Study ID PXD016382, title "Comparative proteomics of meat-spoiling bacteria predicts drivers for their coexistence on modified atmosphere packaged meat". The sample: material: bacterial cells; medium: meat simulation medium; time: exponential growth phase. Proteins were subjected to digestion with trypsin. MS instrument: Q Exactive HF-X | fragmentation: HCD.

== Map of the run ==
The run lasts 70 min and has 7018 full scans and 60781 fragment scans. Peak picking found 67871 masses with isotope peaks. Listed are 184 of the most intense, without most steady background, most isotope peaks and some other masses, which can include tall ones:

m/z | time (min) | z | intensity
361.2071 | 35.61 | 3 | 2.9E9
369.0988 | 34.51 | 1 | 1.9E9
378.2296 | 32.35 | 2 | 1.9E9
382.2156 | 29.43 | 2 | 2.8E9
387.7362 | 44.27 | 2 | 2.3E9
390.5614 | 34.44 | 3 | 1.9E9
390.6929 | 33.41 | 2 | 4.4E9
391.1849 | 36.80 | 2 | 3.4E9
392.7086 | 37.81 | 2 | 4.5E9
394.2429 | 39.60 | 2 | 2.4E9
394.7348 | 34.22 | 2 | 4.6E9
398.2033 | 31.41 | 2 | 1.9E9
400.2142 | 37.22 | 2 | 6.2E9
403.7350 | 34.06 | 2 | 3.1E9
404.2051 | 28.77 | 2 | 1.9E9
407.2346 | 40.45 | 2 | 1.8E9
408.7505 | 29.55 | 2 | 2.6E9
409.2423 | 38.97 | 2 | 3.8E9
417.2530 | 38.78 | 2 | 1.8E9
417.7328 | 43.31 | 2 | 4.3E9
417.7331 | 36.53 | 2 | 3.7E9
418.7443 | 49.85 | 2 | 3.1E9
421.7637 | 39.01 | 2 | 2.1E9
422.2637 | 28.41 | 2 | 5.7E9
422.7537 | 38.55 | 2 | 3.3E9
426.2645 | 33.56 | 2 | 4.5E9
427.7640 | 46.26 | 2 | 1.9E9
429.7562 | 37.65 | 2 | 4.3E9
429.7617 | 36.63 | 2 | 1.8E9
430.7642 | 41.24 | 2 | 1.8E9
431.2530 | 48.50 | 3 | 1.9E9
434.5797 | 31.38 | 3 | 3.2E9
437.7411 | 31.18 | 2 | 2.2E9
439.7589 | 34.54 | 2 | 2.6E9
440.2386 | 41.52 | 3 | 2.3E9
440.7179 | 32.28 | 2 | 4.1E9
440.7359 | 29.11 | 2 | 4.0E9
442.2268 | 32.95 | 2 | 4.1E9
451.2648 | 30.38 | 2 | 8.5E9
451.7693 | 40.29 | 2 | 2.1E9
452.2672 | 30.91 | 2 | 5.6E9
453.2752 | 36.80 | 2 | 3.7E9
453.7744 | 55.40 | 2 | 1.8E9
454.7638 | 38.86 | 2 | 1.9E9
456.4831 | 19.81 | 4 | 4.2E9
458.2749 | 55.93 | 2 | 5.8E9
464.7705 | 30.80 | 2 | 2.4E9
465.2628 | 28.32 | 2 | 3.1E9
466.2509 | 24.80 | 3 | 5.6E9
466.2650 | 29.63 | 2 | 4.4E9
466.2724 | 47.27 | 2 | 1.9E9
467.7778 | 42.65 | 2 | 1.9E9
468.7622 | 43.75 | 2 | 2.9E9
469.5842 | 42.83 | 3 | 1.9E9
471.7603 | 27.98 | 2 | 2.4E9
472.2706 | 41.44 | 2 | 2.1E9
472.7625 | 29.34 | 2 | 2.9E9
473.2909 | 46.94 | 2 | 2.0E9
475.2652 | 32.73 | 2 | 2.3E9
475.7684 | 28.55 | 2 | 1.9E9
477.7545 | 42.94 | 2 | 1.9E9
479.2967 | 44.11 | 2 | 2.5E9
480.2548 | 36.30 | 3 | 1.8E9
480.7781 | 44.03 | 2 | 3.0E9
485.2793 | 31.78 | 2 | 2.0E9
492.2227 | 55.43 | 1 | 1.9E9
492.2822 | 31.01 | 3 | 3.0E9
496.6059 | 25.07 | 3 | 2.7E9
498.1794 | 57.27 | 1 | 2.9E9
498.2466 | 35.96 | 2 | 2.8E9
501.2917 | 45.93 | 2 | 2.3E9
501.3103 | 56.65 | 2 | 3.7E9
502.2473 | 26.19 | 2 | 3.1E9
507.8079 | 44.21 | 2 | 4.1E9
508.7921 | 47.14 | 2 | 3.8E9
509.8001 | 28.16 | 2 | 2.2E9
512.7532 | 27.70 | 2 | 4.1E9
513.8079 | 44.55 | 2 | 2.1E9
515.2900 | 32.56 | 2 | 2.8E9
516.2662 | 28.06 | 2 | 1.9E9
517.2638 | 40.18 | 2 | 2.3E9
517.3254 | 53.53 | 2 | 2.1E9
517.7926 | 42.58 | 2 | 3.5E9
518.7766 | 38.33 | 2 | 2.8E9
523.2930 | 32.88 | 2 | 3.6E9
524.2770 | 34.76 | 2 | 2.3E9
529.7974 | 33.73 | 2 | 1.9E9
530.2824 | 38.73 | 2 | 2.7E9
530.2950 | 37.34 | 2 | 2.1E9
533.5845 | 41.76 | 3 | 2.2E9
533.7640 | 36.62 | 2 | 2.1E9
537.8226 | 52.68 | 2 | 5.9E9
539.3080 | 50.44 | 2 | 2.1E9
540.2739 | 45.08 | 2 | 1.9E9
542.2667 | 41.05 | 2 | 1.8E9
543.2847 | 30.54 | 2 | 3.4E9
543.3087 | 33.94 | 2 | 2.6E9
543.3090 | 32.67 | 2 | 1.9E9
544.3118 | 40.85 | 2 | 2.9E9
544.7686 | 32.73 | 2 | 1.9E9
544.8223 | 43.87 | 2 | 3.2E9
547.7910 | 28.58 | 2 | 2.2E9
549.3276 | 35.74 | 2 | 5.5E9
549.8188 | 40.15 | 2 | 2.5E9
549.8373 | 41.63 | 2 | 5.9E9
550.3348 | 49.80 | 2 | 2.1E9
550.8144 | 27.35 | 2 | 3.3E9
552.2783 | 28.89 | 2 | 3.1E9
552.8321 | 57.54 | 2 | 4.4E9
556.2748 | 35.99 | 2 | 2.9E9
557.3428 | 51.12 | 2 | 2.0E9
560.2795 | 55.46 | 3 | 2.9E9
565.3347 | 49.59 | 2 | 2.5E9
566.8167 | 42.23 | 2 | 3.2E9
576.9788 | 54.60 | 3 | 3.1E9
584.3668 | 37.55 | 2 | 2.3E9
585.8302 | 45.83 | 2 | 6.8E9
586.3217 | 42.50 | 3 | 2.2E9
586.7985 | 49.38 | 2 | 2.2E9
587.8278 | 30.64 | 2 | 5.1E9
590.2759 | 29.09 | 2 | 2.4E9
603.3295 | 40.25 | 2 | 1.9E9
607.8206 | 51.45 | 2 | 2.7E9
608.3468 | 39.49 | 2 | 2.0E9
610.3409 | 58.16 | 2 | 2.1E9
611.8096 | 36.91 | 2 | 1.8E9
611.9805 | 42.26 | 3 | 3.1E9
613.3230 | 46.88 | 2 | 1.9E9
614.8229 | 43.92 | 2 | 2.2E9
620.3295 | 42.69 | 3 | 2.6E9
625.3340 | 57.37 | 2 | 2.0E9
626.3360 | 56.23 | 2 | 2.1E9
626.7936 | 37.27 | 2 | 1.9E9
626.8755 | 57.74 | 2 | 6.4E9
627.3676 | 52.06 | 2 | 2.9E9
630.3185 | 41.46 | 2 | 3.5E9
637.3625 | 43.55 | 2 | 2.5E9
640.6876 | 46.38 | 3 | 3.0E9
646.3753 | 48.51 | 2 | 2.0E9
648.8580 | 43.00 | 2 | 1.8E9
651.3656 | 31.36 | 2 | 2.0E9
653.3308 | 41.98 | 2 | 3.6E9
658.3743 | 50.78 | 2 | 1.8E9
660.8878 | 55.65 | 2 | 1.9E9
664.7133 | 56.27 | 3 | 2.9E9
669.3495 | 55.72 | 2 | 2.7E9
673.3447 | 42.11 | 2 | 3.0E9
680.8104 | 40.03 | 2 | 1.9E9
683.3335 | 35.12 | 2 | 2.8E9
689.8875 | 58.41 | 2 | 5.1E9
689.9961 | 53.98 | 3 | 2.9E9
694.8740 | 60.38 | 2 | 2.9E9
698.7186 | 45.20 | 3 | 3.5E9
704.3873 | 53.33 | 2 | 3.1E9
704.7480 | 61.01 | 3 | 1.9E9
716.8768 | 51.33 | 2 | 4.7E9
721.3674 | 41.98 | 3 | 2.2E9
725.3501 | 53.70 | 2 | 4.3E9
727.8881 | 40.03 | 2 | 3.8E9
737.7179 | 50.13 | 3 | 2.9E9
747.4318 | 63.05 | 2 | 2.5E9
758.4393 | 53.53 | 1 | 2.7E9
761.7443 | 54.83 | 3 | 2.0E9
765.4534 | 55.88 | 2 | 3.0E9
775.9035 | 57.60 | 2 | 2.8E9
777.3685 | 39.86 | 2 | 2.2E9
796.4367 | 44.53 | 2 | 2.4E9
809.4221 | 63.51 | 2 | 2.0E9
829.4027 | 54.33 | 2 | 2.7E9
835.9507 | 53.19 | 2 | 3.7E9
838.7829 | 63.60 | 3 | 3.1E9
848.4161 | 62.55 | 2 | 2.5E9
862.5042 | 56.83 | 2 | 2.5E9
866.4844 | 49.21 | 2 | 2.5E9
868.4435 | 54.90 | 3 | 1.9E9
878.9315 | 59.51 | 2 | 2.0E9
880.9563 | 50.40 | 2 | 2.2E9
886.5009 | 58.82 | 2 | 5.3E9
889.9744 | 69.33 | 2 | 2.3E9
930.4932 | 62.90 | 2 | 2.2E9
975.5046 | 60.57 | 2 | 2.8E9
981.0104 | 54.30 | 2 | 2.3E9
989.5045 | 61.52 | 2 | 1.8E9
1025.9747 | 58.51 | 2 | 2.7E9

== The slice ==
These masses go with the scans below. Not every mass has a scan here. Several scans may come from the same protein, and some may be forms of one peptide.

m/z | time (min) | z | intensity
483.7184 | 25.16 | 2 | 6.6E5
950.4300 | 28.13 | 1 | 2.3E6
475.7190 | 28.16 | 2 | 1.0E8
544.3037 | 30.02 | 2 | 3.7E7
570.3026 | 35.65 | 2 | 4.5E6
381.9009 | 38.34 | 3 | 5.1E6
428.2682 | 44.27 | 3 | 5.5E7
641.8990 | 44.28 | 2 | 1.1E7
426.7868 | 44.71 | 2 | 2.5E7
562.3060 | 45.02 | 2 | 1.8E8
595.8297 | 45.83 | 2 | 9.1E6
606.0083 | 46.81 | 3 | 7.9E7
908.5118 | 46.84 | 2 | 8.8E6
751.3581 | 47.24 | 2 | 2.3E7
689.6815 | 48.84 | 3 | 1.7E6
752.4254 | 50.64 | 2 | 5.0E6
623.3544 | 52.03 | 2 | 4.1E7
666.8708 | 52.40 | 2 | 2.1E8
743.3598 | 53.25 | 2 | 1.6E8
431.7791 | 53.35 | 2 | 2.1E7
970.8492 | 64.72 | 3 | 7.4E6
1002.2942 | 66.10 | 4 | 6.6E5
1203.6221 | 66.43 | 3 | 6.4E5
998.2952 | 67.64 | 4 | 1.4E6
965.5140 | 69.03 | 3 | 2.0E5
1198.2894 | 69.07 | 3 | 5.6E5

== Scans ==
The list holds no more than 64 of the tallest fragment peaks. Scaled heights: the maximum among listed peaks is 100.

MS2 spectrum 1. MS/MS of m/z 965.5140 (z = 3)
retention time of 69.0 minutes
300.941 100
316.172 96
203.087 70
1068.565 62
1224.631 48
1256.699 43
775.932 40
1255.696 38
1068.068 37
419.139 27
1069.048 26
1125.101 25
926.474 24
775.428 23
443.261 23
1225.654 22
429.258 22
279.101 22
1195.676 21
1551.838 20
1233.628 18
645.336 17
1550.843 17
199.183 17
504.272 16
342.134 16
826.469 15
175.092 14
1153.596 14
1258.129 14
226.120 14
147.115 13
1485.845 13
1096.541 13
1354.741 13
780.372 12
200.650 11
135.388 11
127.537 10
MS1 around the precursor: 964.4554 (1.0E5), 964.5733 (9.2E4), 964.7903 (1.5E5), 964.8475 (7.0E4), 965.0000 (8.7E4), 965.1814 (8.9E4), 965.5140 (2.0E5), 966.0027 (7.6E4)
Annotation: 147.115: y1 +K, 504.272: y4 +ELD, 926.474: y8, 1153.596: y10 +VQ, 1224.631: y11 +A, 1068.068: y19^2+, 203.087: b2 +MA, 316.172: b3 +L, 429.258: b4 +I, 645.336: b6 +TD, 175.092: a2, 342.134: internal PED, 1068.565: y19^2+ 13C
First choice: MALITDLPEDEILTIAVQGDHIELDK isolated at M+2
P(correct): 0.90

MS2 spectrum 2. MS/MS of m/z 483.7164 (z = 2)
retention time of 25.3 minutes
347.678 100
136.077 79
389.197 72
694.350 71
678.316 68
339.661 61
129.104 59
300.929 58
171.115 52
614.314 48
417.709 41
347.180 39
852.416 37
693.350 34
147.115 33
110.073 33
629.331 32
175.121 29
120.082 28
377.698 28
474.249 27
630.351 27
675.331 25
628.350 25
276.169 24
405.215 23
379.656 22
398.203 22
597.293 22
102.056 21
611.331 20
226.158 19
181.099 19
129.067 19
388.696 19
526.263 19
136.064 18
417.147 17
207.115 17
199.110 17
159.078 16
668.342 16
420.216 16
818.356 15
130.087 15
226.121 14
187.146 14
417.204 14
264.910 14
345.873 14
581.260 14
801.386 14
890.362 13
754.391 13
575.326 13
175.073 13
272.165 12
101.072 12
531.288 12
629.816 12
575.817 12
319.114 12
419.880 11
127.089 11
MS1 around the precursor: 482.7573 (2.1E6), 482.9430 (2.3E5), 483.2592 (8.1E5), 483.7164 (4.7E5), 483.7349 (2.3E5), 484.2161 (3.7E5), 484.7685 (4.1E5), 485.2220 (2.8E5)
Annotation: 175.121: y1 +R, 581.260: y4 +MM[Oxidation]Q, 678.316: y5 +P, 339.661: y5^2+, 175.073: b2 +SS, 614.314: y5-CH4SO, 101.072: Q immonium
First choice: SSNPMM[Oxidation]QR
P(correct): 0.45
Close rivals: SSNPM[Oxidation]MQR, 0.45
The doubt is over which residue is modified.

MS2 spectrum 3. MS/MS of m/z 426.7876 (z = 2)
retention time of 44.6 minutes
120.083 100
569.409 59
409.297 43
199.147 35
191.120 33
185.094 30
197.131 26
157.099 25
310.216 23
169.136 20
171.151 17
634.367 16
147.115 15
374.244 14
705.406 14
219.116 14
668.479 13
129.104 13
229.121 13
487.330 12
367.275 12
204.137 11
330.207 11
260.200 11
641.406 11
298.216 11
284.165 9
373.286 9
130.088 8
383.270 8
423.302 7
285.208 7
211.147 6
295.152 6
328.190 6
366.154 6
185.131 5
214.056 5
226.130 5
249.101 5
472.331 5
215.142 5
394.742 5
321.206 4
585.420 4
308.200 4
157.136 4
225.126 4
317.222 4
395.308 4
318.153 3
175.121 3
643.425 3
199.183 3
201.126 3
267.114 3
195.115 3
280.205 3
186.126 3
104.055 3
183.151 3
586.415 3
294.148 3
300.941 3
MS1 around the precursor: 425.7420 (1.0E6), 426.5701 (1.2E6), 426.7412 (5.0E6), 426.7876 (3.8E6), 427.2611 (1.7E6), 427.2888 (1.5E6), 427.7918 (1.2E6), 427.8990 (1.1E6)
Annotation: 147.115: y1 +K, 260.200: y2 +I, 373.286: y3 +I, 569.409: y5 +PV, 285.208: y5^2+, 668.479: y6 +V, 383.270: y7^2+ +P, 185.094: b2 +SP, 284.165: b3 +V, 129.104: y1-H2O, 130.088: y1-NH3, 157.099: a2, 310.216: internal PVI, 423.302: internal PVII
First choice: SPVPVIIK
P(correct): 0.99
Probably mixed in: FAM[Oxidation]IGLGK (2+), giving 204.137: y2, 219.116: b2, 317.222: y3, 366.154: b3, 374.244: y4, 487.330: y5, 634.367: y6, 705.406: y7

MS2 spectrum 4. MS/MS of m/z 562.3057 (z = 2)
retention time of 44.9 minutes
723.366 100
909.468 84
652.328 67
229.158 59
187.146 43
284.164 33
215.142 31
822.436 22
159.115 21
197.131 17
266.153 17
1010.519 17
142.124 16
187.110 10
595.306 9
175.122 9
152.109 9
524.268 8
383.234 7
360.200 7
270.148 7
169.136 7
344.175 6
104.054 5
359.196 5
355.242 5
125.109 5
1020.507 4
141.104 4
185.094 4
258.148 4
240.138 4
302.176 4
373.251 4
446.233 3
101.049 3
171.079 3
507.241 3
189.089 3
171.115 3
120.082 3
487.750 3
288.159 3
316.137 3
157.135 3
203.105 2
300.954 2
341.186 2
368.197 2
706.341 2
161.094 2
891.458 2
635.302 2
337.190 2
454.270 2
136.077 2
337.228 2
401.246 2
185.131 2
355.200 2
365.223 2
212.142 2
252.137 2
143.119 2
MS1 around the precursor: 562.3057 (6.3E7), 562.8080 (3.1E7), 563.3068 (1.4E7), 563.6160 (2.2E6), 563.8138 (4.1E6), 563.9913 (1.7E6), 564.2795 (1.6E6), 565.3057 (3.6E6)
Annotation: 175.122: y1 +R, 524.268: y3 +YW, 595.306: y4 +A, 652.328: y5 +G, 723.366: y6 +A, 822.436: y7 +V, 909.468: y8 +S, 1010.519: y9 +T, 215.142: b2 +LT, 302.176: b3 +S, 401.246: b4 +V, 344.175: y2-NH3, 507.241: y3-NH3, 635.302: y5-NH3, 706.341: y6-NH3, 891.458: y8-H2O, 446.233: y8-H2O^2+, 197.131: b2-H2O, 284.164: b3-H2O, 383.234: b4-H2O, 454.270: b5-H2O, 187.146: a2, 373.251: a4, 143.119: internal VA-CO, 159.115: internal SV-CO, 161.094: internal TS-CO, 171.079: internal TS-H2O, 171.115: internal VA, 187.110: internal SV, 189.089: internal TS, 240.138: internal SVA-H2O, 258.148: internal SVA, 270.148: internal TSV-H2O, 288.159: internal TSV, 359.196: internal TSVA, 136.077: Y immonium
First choice: LTSVAGAYWR
P(correct): 0.99

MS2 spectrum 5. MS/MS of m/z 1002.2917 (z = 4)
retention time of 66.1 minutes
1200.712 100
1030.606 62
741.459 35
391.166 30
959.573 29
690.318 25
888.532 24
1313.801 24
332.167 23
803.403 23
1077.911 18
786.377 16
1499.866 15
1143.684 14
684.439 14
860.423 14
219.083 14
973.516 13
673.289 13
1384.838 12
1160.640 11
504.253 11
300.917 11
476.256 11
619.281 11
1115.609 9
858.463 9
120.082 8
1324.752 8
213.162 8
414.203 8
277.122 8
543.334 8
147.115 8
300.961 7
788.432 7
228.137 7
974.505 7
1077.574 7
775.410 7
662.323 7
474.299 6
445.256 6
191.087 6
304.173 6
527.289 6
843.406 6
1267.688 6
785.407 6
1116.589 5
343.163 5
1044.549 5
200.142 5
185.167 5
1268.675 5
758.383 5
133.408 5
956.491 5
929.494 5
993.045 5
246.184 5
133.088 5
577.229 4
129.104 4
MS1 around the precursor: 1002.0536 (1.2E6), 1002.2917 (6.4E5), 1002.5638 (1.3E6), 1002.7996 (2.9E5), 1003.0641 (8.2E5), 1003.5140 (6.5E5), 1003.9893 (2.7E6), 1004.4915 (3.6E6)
Annotation: 147.115: y1 +K, 788.432: y7, 1160.640: y22^2+, 1267.688: y24^2+ +TI, 1077.574: y30^3+, 219.083: b2 +M[Oxidation]A, 332.167: b3 +L, 445.256: b4 +I, 129.104: y1-H2O, 974.505: y18-NH3^2+, 1116.589: y21-NH3^2+, 191.087: a2, 304.173: a3, 1077.911: y30^3+ 13C
First choice: M[Oxidation]ALITDLPEDEILTIAVQGDHIELDKGGLVPSTGWIK isolated at M+2
P(correct): 0.60

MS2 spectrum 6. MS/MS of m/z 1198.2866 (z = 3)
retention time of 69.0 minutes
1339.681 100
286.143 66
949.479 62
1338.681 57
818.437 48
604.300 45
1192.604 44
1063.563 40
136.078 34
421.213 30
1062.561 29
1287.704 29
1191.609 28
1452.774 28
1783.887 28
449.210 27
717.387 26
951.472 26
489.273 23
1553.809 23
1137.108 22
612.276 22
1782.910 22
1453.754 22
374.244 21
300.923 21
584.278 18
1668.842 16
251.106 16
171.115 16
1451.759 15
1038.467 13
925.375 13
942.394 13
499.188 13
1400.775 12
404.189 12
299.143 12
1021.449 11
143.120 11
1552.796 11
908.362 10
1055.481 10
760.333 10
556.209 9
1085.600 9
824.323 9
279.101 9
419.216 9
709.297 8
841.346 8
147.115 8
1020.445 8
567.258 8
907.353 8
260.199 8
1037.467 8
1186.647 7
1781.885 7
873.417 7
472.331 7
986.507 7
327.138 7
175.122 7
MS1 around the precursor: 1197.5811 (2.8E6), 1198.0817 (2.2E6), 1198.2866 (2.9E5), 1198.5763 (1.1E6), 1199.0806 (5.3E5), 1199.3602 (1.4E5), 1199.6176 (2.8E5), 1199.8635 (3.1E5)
Annotation: 175.122: y1 +R, 472.331: y4 +ALL, 1085.600: y10, 1186.647: y11 +T, 1287.704: y12 +T, 1400.775: y13 +I, 1137.108: y21^2+, 136.078: Y immonium
First choice: LNDAYVGMNDIIPESGNFQLITTNDAEALALLR isolated at M+1
P(correct): 0.45
Close rivals: LN[Deamidated]DAYVGMNDIIPESGNFQLITTNDAEALALLR, 0.05; LNDAYVGMN[Deamidated]DIIPESGNFQLITTNDAEALALLR, 0.05
The 1 Da shift has two readings: isotope or deamidation.

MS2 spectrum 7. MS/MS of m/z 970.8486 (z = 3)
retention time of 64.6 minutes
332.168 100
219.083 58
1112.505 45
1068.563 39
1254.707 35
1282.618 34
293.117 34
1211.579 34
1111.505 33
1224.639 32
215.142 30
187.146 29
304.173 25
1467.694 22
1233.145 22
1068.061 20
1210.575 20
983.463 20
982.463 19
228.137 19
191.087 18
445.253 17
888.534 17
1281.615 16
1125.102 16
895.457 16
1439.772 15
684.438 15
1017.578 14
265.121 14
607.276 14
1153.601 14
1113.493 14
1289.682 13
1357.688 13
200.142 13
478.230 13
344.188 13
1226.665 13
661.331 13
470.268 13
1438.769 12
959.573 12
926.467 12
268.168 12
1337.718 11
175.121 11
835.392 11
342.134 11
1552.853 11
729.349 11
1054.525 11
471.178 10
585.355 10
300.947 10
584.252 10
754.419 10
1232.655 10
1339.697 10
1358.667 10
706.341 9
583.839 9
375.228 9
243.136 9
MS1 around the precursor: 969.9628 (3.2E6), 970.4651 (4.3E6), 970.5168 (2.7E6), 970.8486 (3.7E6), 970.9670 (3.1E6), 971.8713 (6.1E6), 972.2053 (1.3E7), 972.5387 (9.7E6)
Annotation: 375.228: y3 +LDK, 754.419: y6 +HIE, 926.467: y8 +GD, 1054.525: y9 +Q, 1153.601: y10 +V, 1224.639: y11 +A, 1337.718: y12 +I, 1438.769: y13 +T, 1068.061: y19^2+, 219.083: b2 +M[Oxidation]A, 332.168: b3 +L, 445.253: b4 +I, 661.331: b6 +TD, 268.168: b3-CH4SO, 191.087: a2, 304.173: a3, 342.134: internal PED, 471.178: internal PEDE, 1068.563: y19^2+ 13C, 1439.772: y13 13C
First choice: M[Oxidation]ALITDLPEDEILTIAVQGDHIELDK isolated at M+2
P(correct): 0.99

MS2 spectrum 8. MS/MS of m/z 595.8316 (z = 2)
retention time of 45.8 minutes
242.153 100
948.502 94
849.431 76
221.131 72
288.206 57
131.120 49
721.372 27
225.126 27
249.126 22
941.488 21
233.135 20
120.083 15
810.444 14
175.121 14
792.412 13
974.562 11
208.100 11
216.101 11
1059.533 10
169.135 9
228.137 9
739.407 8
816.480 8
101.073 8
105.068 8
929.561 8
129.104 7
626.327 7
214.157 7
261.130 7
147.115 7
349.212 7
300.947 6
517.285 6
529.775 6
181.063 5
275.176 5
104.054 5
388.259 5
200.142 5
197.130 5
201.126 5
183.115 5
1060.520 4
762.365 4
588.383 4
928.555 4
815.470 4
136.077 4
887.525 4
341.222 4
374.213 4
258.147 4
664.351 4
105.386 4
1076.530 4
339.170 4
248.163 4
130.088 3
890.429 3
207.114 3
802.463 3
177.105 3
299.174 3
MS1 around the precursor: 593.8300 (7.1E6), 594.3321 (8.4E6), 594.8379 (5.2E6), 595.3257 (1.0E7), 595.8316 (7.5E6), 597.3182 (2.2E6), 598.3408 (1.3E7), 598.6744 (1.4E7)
Annotation: 175.121: y1 +R, 288.206: y2 +I, 517.285: y4 +ND, 664.351: y5 +F, 721.372: y6 +G, 792.412: y7 +A, 849.431: y8 +G, 948.502: y9 +V, 242.153: b2 +LQ, 341.222: b3 +V, 1059.533: y10-NH3, 529.775: y10-H2O^2+, 225.126: b2-NH3, 214.157: a2, 200.142: internal QV-CO, 228.137: internal QV, 101.073: Q immonium, 120.083: F immonium
First choice: LQVGAGFNDIR isolated at M+1
P(correct): 0.99

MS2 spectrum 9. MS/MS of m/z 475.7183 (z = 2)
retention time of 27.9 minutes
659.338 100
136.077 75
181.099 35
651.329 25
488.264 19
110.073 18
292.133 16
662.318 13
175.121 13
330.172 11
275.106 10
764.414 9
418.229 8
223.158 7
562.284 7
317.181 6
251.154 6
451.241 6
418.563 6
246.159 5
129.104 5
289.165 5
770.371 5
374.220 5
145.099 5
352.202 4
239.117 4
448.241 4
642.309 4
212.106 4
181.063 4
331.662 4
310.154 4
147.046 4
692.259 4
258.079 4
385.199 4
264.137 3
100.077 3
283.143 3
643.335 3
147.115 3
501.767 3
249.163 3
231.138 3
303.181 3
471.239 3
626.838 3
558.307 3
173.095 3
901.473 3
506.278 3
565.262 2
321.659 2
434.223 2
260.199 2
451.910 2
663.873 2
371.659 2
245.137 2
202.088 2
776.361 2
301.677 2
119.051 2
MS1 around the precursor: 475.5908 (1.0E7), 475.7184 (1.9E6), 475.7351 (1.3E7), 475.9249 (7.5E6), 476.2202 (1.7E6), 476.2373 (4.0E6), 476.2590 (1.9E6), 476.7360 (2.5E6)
Annotation: 175.121: y1 +R, 303.181: y2 +Q, 434.223: y3 +M, 565.262: y4 +M, 662.318: y5 +P, 331.662: y5^2+, 776.361: y6 +N
First choice: SSNPMMQR
P(correct): 0.90

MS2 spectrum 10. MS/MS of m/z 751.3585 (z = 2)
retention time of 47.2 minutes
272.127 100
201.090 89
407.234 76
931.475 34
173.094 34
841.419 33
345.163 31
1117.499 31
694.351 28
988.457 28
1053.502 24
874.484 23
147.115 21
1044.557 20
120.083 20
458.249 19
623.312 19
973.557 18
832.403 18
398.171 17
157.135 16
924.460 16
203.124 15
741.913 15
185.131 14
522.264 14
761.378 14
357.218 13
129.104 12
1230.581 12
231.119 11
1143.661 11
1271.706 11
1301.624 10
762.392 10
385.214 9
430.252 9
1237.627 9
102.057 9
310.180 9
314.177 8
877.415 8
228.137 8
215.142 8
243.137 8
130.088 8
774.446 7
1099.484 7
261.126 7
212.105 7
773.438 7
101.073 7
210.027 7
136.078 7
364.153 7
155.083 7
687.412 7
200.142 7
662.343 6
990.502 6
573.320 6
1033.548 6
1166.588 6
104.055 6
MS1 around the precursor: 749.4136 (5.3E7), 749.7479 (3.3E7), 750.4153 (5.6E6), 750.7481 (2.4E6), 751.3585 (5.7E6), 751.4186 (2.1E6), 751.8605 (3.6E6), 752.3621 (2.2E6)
Annotation: 147.115: y1 +K, 310.180: y2 +Y, 407.234: y3 +P, 522.264: y4 +D, 623.312: y5 +T, 694.351: y6 +A, 841.419: y7 +F, 988.457: y8 +M[Oxidation], 1117.499: y9 +E, 1230.581: y10 +L, 1301.624: y11 +A, 201.090: b2 +AE, 272.127: b3 +A, 385.214: b4 +L, 129.104: y1-H2O, 130.088: y1-NH3, 924.460: y8-CH4SO, 1053.502: y9-CH4SO, 1099.484: y9-H2O, 1166.588: y10-CH4SO, 1237.627: y11-CH4SO, 173.094: a2, 357.218: a4, 157.135: internal AL-CO, 185.131: internal AL, 215.142: internal LE-CO, 243.137: internal LE, 261.126: internal PY, 314.177: internal EAL, 102.057: E immonium, 104.055: M immonium, 120.083: F immonium, 136.078: Y immonium
First choice: AEALEM[Oxidation]FATDPYK
P(correct): 0.99
Probably mixed in: MVNLIVASHGDFAK (2+), giving 231.119: b2, 345.163: b3, 458.249: b4, 832.403: y8, 931.475: y9, 1044.557: y10

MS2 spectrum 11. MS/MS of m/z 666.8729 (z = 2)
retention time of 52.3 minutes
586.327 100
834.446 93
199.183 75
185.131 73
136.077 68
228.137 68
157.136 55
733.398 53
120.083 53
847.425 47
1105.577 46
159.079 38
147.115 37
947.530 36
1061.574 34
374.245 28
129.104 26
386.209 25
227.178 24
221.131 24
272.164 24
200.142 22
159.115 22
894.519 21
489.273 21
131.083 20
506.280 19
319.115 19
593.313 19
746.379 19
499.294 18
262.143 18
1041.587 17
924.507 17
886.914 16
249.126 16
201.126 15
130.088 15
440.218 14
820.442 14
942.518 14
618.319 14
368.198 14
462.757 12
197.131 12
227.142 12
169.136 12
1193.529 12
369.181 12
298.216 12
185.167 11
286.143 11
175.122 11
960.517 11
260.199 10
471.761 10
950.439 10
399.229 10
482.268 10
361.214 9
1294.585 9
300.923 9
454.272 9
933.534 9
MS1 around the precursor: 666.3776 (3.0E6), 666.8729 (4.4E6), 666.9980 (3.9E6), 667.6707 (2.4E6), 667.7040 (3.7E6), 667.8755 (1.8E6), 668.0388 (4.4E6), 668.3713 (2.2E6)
Annotation: 147.115: y1 +K, 374.245: y4 +GAV, 489.273: y5 +D, 586.327: y6 +P, 733.398: y7 +F, 834.446: y8 +T, 947.530: y9 +L, 1061.574: y10 +N, 159.079: b2 +SA, 272.164: b3 +L, 386.209: b4 +N, 499.294: b5 +L, 129.104: y1-H2O, 130.088: y1-NH3, 368.198: b4-H2O, 369.181: b4-NH3, 482.268: b5-NH3, 131.083: a2, 228.137: internal GAV, 440.218: internal PDGAV, 120.083: F immonium
First choice: SALNLTFPDGAVK
P(correct): 0.99
Probably mixed in: ILGDLNINQGFK (2+), giving 227.178: b2, 399.229: b4, 593.313: y5, 820.442: y7, 1105.577: y10

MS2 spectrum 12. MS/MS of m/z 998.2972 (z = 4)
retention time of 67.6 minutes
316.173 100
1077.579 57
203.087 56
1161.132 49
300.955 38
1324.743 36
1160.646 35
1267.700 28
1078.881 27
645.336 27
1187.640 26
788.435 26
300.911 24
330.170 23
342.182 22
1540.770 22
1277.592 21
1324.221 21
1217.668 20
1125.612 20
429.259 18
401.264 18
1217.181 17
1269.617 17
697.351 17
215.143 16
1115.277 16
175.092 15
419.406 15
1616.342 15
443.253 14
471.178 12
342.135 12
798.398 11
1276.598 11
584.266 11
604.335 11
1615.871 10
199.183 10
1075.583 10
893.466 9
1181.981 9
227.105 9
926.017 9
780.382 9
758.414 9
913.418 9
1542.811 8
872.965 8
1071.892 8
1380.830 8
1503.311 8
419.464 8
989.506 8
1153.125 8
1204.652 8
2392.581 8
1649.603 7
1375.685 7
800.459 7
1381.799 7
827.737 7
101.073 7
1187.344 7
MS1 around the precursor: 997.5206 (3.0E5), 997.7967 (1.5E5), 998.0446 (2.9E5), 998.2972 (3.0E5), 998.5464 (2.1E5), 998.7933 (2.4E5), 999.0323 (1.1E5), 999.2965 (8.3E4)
Annotation: 788.435: y7, 800.459: y15^2+, 1075.583: y20^2+, 1160.646: y22^2+ +AV, 1217.181: y23^2+ +I, 1267.700: y24^2+ +T, 1324.221: y25^2+ +L, 1615.871: y30^2+, 1077.579: y30^3+, 1115.277: y31^3+ +L, 203.087: b2 +MA, 316.173: b3 +L, 429.259: b4 +I, 645.336: b6 +TD, 758.414: b7 +L, 1542.811: b29-NH3^2+, 175.092: a2, 401.264: a4, 330.170: internal ITD, 342.135: internal PED, 443.253: internal LITD, 471.178: internal PEDE, 584.266: internal PEDEI, 697.351: internal PEDEIL, 101.073: Q immonium
First choice: MALITDLPEDEILTIAVQGDHIELDKGGLVPSTGWIK isolated at M+2
P(correct): 0.90

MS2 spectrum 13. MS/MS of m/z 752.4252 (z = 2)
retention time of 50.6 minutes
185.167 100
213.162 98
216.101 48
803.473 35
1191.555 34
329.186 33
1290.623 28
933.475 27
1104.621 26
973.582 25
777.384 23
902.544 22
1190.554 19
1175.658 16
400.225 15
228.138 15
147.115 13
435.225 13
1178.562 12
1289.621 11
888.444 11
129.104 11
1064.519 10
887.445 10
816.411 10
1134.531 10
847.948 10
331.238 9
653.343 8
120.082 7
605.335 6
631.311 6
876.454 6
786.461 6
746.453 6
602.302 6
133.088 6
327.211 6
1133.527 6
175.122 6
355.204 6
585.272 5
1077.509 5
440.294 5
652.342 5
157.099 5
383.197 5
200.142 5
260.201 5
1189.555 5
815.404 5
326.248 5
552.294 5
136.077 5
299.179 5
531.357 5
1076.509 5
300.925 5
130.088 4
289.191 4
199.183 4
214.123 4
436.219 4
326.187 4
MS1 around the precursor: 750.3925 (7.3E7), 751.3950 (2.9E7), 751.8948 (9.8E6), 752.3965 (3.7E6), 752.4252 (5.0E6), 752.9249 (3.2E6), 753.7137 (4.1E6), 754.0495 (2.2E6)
Annotation: 147.115: y1 +K, 260.201: y2 +L, 331.238: y3 +A, 531.357: y5 +SI, 746.453: y7 +SQ, 803.473: y8 +G, 902.544: y9 +V, 973.582: y10 +A, 1104.621: y11 +M, 1175.658: y12 +A, 216.101: b2 +TN, 329.186: b3 +L, 400.225: b4 +A, 602.302: b6 +MA, 129.104: y1-H2O, 130.088: y1-NH3, 383.197: b4-NH3, 585.272: b6-NH3, 228.138: internal AVG
First choice: TNLAMAVGSQSIALK
P(correct): 0.99

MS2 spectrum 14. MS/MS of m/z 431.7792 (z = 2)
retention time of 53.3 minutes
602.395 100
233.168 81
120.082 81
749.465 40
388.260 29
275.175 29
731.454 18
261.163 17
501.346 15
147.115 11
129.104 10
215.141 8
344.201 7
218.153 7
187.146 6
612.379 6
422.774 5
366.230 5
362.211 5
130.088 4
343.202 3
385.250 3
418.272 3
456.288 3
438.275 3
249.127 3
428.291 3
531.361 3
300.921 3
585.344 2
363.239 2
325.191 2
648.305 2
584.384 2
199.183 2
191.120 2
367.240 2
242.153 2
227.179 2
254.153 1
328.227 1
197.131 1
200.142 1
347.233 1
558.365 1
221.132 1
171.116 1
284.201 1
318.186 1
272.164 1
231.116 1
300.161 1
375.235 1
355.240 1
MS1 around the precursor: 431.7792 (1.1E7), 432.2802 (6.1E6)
Annotation: 147.115: y1 +K, 218.153: y2 +A, 275.175: y3 +G, 388.260: y4 +L, 501.346: y5 +L, 602.395: y6 +T, 749.465: y7 +F, 375.235: y7^2+, 261.163: b2 +LF, 362.211: b3 +T, 129.104: y1-H2O, 130.088: y1-NH3, 200.142: y2-H2O, 584.384: y6-H2O, 731.454: y7-H2O, 366.230: y7-H2O^2+, 344.201: b3-H2O, 233.168: a2, 422.774: parent-H2O^2+, 171.116: internal LG, 187.146: internal TL-CO, 197.131: internal TL-H2O, 199.183: internal LL-CO, 215.141: internal TL, 221.132: internal FT-CO, 227.179: internal LL, 231.116: internal FT-H2O, 242.153: internal LGA, 249.127: internal FT, 284.201: internal LLG, 328.227: internal TLL, 355.240: internal LLGA, 385.250: internal TLLG, 120.082: F immonium
First choice: LFTLLGAK
P(correct): 0.99

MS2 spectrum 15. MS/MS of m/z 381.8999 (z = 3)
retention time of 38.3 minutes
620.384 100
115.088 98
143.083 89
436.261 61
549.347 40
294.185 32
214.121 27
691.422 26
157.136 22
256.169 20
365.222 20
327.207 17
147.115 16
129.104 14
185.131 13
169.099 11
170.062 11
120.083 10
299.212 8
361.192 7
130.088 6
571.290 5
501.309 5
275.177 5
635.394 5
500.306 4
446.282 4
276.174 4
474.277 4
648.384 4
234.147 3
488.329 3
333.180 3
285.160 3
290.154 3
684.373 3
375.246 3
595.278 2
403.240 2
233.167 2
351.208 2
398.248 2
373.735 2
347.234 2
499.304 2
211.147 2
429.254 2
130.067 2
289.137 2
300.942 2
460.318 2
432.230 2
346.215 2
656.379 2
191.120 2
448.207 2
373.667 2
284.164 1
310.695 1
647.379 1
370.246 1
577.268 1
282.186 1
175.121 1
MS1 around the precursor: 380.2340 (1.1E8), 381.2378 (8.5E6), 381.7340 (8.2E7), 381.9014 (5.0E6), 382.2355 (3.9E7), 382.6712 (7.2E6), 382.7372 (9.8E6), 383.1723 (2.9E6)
Annotation: 147.115: y1 +K, 234.147: y2 +S, 347.234: y3 +L, 460.318: y4 +I, 571.290: b5, 684.373: b6 +I, 129.104: y1-H2O, 130.088: y1-NH3, 656.379: a6
First choice: LRDEGIILSK
P(correct): 0.45
Close rivals: LVNAIDGSIIK isolated at M+1, 0.05
Another sequence also explains some of the peaks.

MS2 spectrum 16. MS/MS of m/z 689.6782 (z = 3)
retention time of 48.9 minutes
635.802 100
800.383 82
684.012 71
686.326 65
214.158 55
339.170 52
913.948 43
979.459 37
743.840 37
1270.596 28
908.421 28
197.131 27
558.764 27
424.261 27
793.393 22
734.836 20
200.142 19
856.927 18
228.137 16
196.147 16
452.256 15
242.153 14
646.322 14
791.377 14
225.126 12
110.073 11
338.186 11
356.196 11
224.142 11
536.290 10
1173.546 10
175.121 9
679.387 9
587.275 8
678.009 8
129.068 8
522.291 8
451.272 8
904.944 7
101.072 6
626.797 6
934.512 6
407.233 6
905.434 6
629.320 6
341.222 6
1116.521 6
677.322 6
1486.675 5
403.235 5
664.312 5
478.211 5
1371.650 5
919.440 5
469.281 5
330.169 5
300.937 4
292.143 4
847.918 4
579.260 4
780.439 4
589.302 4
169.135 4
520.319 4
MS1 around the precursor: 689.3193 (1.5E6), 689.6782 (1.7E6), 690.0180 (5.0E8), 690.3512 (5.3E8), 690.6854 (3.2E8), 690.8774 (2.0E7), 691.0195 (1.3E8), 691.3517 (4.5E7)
Annotation: none made
First choice: no reliable match

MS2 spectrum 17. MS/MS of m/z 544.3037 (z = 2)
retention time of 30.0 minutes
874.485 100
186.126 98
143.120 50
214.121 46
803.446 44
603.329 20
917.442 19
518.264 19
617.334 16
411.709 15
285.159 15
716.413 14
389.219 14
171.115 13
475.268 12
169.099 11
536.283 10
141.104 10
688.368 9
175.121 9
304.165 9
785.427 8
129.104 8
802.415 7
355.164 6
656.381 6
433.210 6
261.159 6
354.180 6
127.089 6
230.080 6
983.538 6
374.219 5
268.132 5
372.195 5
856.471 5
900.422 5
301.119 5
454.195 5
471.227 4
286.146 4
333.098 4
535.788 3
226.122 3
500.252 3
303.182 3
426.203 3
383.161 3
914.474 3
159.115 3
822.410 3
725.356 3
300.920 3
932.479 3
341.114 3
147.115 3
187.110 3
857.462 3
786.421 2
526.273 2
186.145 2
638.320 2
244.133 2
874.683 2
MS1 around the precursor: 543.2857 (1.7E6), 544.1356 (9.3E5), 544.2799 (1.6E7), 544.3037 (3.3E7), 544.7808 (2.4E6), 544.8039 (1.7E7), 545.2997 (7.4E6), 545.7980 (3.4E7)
Annotation: 175.121: y1 +R, 303.182: y2 +Q, 374.219: y3 +A, 475.268: y4 +T, 603.329: y5 +Q, 716.413: y6 +L, 803.446: y7 +S, 874.485: y8 +A, 214.121: b2 +NV, 285.159: b3 +A, 372.195: b4 +S, 785.427: b8, 786.421: y7-NH3, 856.471: y8-H2O, 857.462: y8-NH3, 268.132: b3-NH3, 354.180: b4-H2O, 355.164: b4-NH3, 186.126: a2, 535.788: parent-NH3^2+
First choice: NVASLQTAQR
P(correct): 0.99
Probably mixed in: GIDNAVEGANK (2+), giving 147.115: y1, 171.115: b2, 261.159: y2, 286.146: b3, 389.219: y4, 471.227: b5, 518.264: y5, 617.334: y6, 688.368: y7, 802.415: y8, 917.442: y9

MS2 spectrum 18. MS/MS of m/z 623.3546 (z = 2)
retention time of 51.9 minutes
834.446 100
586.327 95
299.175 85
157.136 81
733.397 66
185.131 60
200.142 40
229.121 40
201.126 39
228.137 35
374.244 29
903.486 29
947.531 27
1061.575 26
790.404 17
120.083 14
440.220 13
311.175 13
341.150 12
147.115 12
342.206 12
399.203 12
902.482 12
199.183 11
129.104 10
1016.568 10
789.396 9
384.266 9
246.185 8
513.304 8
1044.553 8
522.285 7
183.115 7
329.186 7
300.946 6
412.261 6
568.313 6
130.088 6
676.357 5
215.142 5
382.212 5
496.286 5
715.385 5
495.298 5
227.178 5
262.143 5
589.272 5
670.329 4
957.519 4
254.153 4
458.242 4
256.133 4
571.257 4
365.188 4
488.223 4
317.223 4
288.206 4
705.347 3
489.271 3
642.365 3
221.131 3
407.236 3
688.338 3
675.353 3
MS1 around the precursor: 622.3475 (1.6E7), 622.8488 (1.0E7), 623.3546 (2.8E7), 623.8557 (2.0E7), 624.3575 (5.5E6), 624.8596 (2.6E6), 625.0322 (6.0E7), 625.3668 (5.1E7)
Against scan 11, this peptide measures about 87.04 Da lighter. Recurring here: that scan's y1, y4, y5, y6, y7, y8, y9 and y10. Moved by the same mass: scan 11's b3 to 185.131 (b2 here), b4 to 299.175 (b3 here), b5 to 412.261 (b4 here).
Annotation: 147.115: y1 +K, 246.185: y2 +V, 317.223: y3 +A, 374.244: y4 +G, 489.271: y5 +D, 586.327: y6 +P, 733.397: y7 +F, 834.446: y8 +T, 947.531: y9 +L, 1061.575: y10 +N, 185.131: b2 +AL, 299.175: b3 +N, 412.261: b4 +L, 513.304: b5 +T, 129.104: y1-H2O, 130.088: y1-NH3, 568.313: y6-H2O, 715.385: y7-H2O, 1044.553: y10-NH3, 522.285: y10-H2O^2+, 495.298: b5-H2O, 496.286: b5-NH3, 642.365: b6-H2O, 157.136: a2, 384.266: a4, 200.142: internal LN-CO, 215.142: internal LT, 228.137: internal LN, 311.175: internal NLT-H2O, 329.186: internal NLT, 341.150: internal PDGA, 440.220: internal PDGAV, 120.083: F immonium
First choice: ALNLTFPDGAVK
P(correct): 0.99

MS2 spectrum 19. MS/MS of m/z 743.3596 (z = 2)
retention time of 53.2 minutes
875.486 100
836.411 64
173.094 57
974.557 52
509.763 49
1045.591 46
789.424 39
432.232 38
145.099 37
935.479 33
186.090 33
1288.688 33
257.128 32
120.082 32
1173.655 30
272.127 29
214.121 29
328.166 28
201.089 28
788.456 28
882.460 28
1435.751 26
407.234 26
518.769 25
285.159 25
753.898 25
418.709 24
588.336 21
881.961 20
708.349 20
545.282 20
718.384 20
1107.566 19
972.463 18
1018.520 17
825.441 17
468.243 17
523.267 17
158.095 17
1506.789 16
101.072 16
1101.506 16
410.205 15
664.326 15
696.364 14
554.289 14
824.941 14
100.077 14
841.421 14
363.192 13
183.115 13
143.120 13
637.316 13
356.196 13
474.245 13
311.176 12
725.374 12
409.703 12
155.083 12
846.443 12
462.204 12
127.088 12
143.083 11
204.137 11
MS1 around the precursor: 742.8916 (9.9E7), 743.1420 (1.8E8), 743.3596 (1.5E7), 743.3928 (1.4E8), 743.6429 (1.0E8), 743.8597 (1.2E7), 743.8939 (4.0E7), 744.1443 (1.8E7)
Compared with scan 10, the neutral mass is about 16.00 Da lighter. The peaks in common include that scan's b2, b3, y3 and y7. Moved by the same mass: that scan's y8 to 972.463, y9 to 1101.506.
Annotation: 407.234: y3 +PYK, 841.421: y7, 972.463: y8 +M, 1101.506: y9 +E, 201.089: b2 +AE, 272.127: b3 +A, 173.094: a2, 120.082: F immonium
First choice: AEALEMFATDPYK
P(correct): 0.90
Probably mixed in: ATGGVHNAQVTAVNAAAFDQAVSSLRPMGK (4+), giving 204.137: y2, 432.232: y4, 523.267: b6, 588.336: y5, 637.316: b7, 708.349: b8, 788.456: y7, 836.411: b9, 875.486: y8, 935.479: b10, 974.557: y9, 1045.591: y10, 1107.566: b12, 1173.655: y11, 1288.688: y12, 1435.751: y13, 1506.789: y14

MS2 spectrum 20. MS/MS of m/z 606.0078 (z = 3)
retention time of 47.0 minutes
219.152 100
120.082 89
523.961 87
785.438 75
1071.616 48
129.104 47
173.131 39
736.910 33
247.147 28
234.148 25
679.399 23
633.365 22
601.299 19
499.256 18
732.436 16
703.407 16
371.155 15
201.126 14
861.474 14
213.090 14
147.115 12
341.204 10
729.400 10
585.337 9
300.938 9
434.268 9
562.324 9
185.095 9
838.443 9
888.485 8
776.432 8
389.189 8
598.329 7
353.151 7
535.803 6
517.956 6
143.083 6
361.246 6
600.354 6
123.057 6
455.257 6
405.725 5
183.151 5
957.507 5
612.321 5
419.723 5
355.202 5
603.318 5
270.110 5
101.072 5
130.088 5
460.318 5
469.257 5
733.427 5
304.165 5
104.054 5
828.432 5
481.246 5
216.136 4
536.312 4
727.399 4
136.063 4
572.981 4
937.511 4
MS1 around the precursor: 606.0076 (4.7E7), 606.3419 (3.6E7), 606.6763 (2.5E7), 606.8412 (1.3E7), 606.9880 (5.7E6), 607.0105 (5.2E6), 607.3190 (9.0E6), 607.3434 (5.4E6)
Annotation: 147.115: y1 +K, 234.148: y2 +S, 434.268: y4 +SI, 562.324: y5 +Q, 633.365: y6 +A, 732.436: y7 +V, 861.474: y8 +E, 1071.616: y10 +PI, 536.312: y10^2+, 679.399: y13^2+ +GTK, 736.910: y14^2+ +D, 785.438: y15^2+ +P, 523.961: y15^3+, 572.981: y16^3+ +F, 247.147: b2 +VF, 129.104: y1-H2O, 130.088: y1-NH3, 216.136: y2-H2O, 776.432: y15-H2O^2+, 219.152: a2, 173.131: internal SI-CO, 185.095: internal PD-CO, 201.126: internal SI, 213.090: internal PD, 270.110: internal PDG, 499.256: internal PDGTK, 101.072: Q immonium, 120.082: F immonium
First choice: VFPDGTKPIEVAQSISK
P(correct): 0.99

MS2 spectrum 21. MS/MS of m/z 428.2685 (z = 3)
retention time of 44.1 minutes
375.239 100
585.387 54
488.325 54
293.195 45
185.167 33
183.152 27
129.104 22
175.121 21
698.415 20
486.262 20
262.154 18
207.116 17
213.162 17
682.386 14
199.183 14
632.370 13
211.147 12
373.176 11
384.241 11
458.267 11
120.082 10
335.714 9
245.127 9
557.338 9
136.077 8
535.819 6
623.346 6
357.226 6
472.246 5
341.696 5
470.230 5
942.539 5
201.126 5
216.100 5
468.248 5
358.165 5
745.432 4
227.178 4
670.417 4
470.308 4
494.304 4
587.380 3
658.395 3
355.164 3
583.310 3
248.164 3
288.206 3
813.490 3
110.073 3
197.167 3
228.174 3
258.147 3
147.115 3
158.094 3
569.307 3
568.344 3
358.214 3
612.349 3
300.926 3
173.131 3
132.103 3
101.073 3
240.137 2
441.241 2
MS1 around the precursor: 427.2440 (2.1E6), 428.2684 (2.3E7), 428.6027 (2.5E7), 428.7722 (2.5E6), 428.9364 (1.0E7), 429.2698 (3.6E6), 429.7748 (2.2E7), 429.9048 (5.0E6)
Annotation: 175.121: y1 +R, 262.154: y2 +S, 375.239: y3 +I, 488.325: y4 +I, 293.195: y5^2+ +P, 813.490: y7 +DL, 942.539: y8 +E, 535.819: y9^2+ +K, 213.162: b2 +IV, 470.308: b4 +KE, 698.415: b6 +DL, 158.094: y1-NH3, 245.127: y2-NH3, 357.226: y3-H2O, 358.214: y3-NH3, 185.167: a2, 670.417: a6, 173.131: internal IS-CO, 183.152: internal LP-CO, 199.183: internal II-CO, 201.126: internal IS, 211.147: internal LP, 227.178: internal II, 228.174: internal VK, 240.137: internal KE-H2O, 258.147: internal KE, 355.164: internal KED-H2O, 358.165: internal EDL, 373.176: internal KED, 472.246: internal VKED, 486.262: internal KEDL
First choice: IVKEDLPIISR
P(correct): 0.99

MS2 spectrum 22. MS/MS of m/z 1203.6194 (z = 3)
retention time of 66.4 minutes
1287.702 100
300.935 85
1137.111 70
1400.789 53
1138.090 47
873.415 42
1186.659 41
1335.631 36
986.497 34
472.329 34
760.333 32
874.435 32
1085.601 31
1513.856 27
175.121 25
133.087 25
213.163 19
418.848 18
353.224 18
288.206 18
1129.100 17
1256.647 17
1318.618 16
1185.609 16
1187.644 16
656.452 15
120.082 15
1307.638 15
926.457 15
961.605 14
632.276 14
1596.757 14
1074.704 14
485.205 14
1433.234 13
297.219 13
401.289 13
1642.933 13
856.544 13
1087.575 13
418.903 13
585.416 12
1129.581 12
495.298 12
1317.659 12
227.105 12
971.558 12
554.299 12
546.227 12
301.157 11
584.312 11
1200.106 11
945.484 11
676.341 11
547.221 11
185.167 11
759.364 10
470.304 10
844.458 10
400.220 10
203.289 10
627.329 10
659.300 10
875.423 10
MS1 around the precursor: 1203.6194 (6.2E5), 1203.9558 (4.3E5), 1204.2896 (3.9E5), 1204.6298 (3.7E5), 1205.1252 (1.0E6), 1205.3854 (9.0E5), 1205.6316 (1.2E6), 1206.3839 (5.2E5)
Annotation: 175.121: y1 +R, 288.206: y2 +L, 401.289: y3 +L, 472.329: y4 +A, 585.416: y5 +L, 656.452: y6 +A, 856.544: y8 +AE, 971.558: y9 +D, 1085.601: y10 +N, 1186.659: y11 +T, 1287.702: y12 +T, 1400.789: y13 +I, 1513.856: y14 +L, 1137.111: y21^2+, 676.341: b6, 1335.631: b12, 659.300: b6-NH3, 1318.618: b12-NH3, 1307.638: a12, 227.105: internal PE, 485.205: internal PESGN, 632.276: internal PESGNF, 120.082: F immonium
First choice: LNDAYVGM[Oxidation]NDIIPESGNFQLITTNDAEALALLR isolated at M+1
P(correct): 0.85

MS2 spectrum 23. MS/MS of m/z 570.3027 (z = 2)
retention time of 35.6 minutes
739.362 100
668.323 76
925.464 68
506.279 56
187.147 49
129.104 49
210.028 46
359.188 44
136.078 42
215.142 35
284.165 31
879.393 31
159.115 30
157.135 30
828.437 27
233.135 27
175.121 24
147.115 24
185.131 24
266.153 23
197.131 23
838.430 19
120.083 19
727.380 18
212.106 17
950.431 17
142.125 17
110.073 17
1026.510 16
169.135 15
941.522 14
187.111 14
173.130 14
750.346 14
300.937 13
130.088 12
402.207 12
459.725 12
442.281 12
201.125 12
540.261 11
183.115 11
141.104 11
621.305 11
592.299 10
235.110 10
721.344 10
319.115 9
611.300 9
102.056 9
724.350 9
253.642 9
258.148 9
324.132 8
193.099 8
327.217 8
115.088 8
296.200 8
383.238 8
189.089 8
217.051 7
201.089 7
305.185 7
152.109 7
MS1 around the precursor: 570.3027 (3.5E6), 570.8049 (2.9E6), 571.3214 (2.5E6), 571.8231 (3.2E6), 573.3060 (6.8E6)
Compared with scan 4, this peptide measures about 15.99 Da heavier. Shared peaks include that scan's b2 and y1. Moved by the same mass: scan 4's y3 to 540.261, y4 to 611.300, y5 to 668.323, y6 to 739.362, y7 to 838.430.
Annotation: 175.121: y1 +R, 540.261: y3 +YW[Oxidation], 611.300: y4 +A, 668.323: y5 +G, 739.362: y6 +A, 838.430: y7 +V, 925.464: y8 +S, 1026.510: y9 +T, 215.142: b2 +LT, 359.188: y2-H2O, 197.131: b2-H2O, 284.165: b3-H2O, 383.238: b4-H2O, 187.147: a2, 258.148: internal SVA, 136.078: Y immonium
First choice: LTSVAGAYW[Oxidation]R
P(correct): 0.75

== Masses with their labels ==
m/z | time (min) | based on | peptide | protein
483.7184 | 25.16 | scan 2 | SSNPMM[Oxidation]QR (site uncertain) | thrS
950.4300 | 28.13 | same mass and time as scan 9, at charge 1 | SSNPMMQR | thrS
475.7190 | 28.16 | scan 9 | SSNPMMQR | thrS
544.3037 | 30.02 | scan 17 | NVASLQTAQR | fni
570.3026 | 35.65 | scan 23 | LTSVAGAYW[Oxidation]R (uncertain) | thrS, if the peptide is right
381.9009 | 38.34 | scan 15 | LRDEGIILSK (only a guess) | Energy-coupling factor transporter ATP-binding protein EcfA2 (A0AB35FZR2), if the peptide is right
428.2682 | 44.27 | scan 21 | IVKEDLPIISR | thrS
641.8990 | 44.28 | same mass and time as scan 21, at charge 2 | IVKEDLPIISR | thrS
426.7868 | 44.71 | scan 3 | SPVPVIIK | fni
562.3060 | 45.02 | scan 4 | LTSVAGAYWR | thrS
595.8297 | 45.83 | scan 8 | LQVGAGFNDIR isolated at M+1 | fni
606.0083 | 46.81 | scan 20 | VFPDGTKPIEVAQSISK | thrS
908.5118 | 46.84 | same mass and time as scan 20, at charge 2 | VFPDGTKPIEVAQSISK | thrS
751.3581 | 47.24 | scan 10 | AEALEM[Oxidation]FATDPYK | thrS
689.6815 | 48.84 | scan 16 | no label | -
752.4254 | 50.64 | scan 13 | TNLAMAVGSQSIALK | fni
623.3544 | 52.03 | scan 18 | ALNLTFPDGAVK | thrS
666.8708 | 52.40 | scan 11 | SALNLTFPDGAVK | thrS
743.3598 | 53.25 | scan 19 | AEALEMFATDPYK | thrS
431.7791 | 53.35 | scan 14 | LFTLLGAK | fni
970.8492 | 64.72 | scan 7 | M[Oxidation]ALITDLPEDEILTIAVQGDHIELDK isolated at M+2 | thrS
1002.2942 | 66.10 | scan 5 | M[Oxidation]ALITDLPEDEILTIAVQGDHIELDKGGLVPSTGWIK isolated at M+2 (uncertain) | thrS, if the peptide is right
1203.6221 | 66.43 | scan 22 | LNDAYVGM[Oxidation]NDIIPESGNFQLITTNDAEALALLR isolated at M+1 | thrS
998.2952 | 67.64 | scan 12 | MALITDLPEDEILTIAVQGDHIELDKGGLVPSTGWIK isolated at M+2 | thrS
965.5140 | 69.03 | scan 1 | MALITDLPEDEILTIAVQGDHIELDK isolated at M+2 | thrS
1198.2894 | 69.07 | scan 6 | LNDAYVGMNDIIPESGNFQLITTNDAEALALLR isolated at M+1 (only a guess) | thrS, if the peptide is right

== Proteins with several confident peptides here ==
- Scans 1, 2, 4, 7, 9, 10, 11, 12, 18, 19, 20, 21 and 22: 10 peptides of Threonine--tRNA ligase (thrS, A0AB35FYD6). These scans cover residues 2-31, 42-74, 133-143, 148-197, 201-210 and 213-220 of its 655 residues. Scans 5, 6 and 23 may belong here too.
- Scans 3, 8, 13, 14 and 17: 5 peptides of Isopentenyl-diphosphate delta-isomerase (fni, A0AB35FYX6). These scans cover residues 27-37, 92-106, 183-190 and 316-333 of its 351 residues.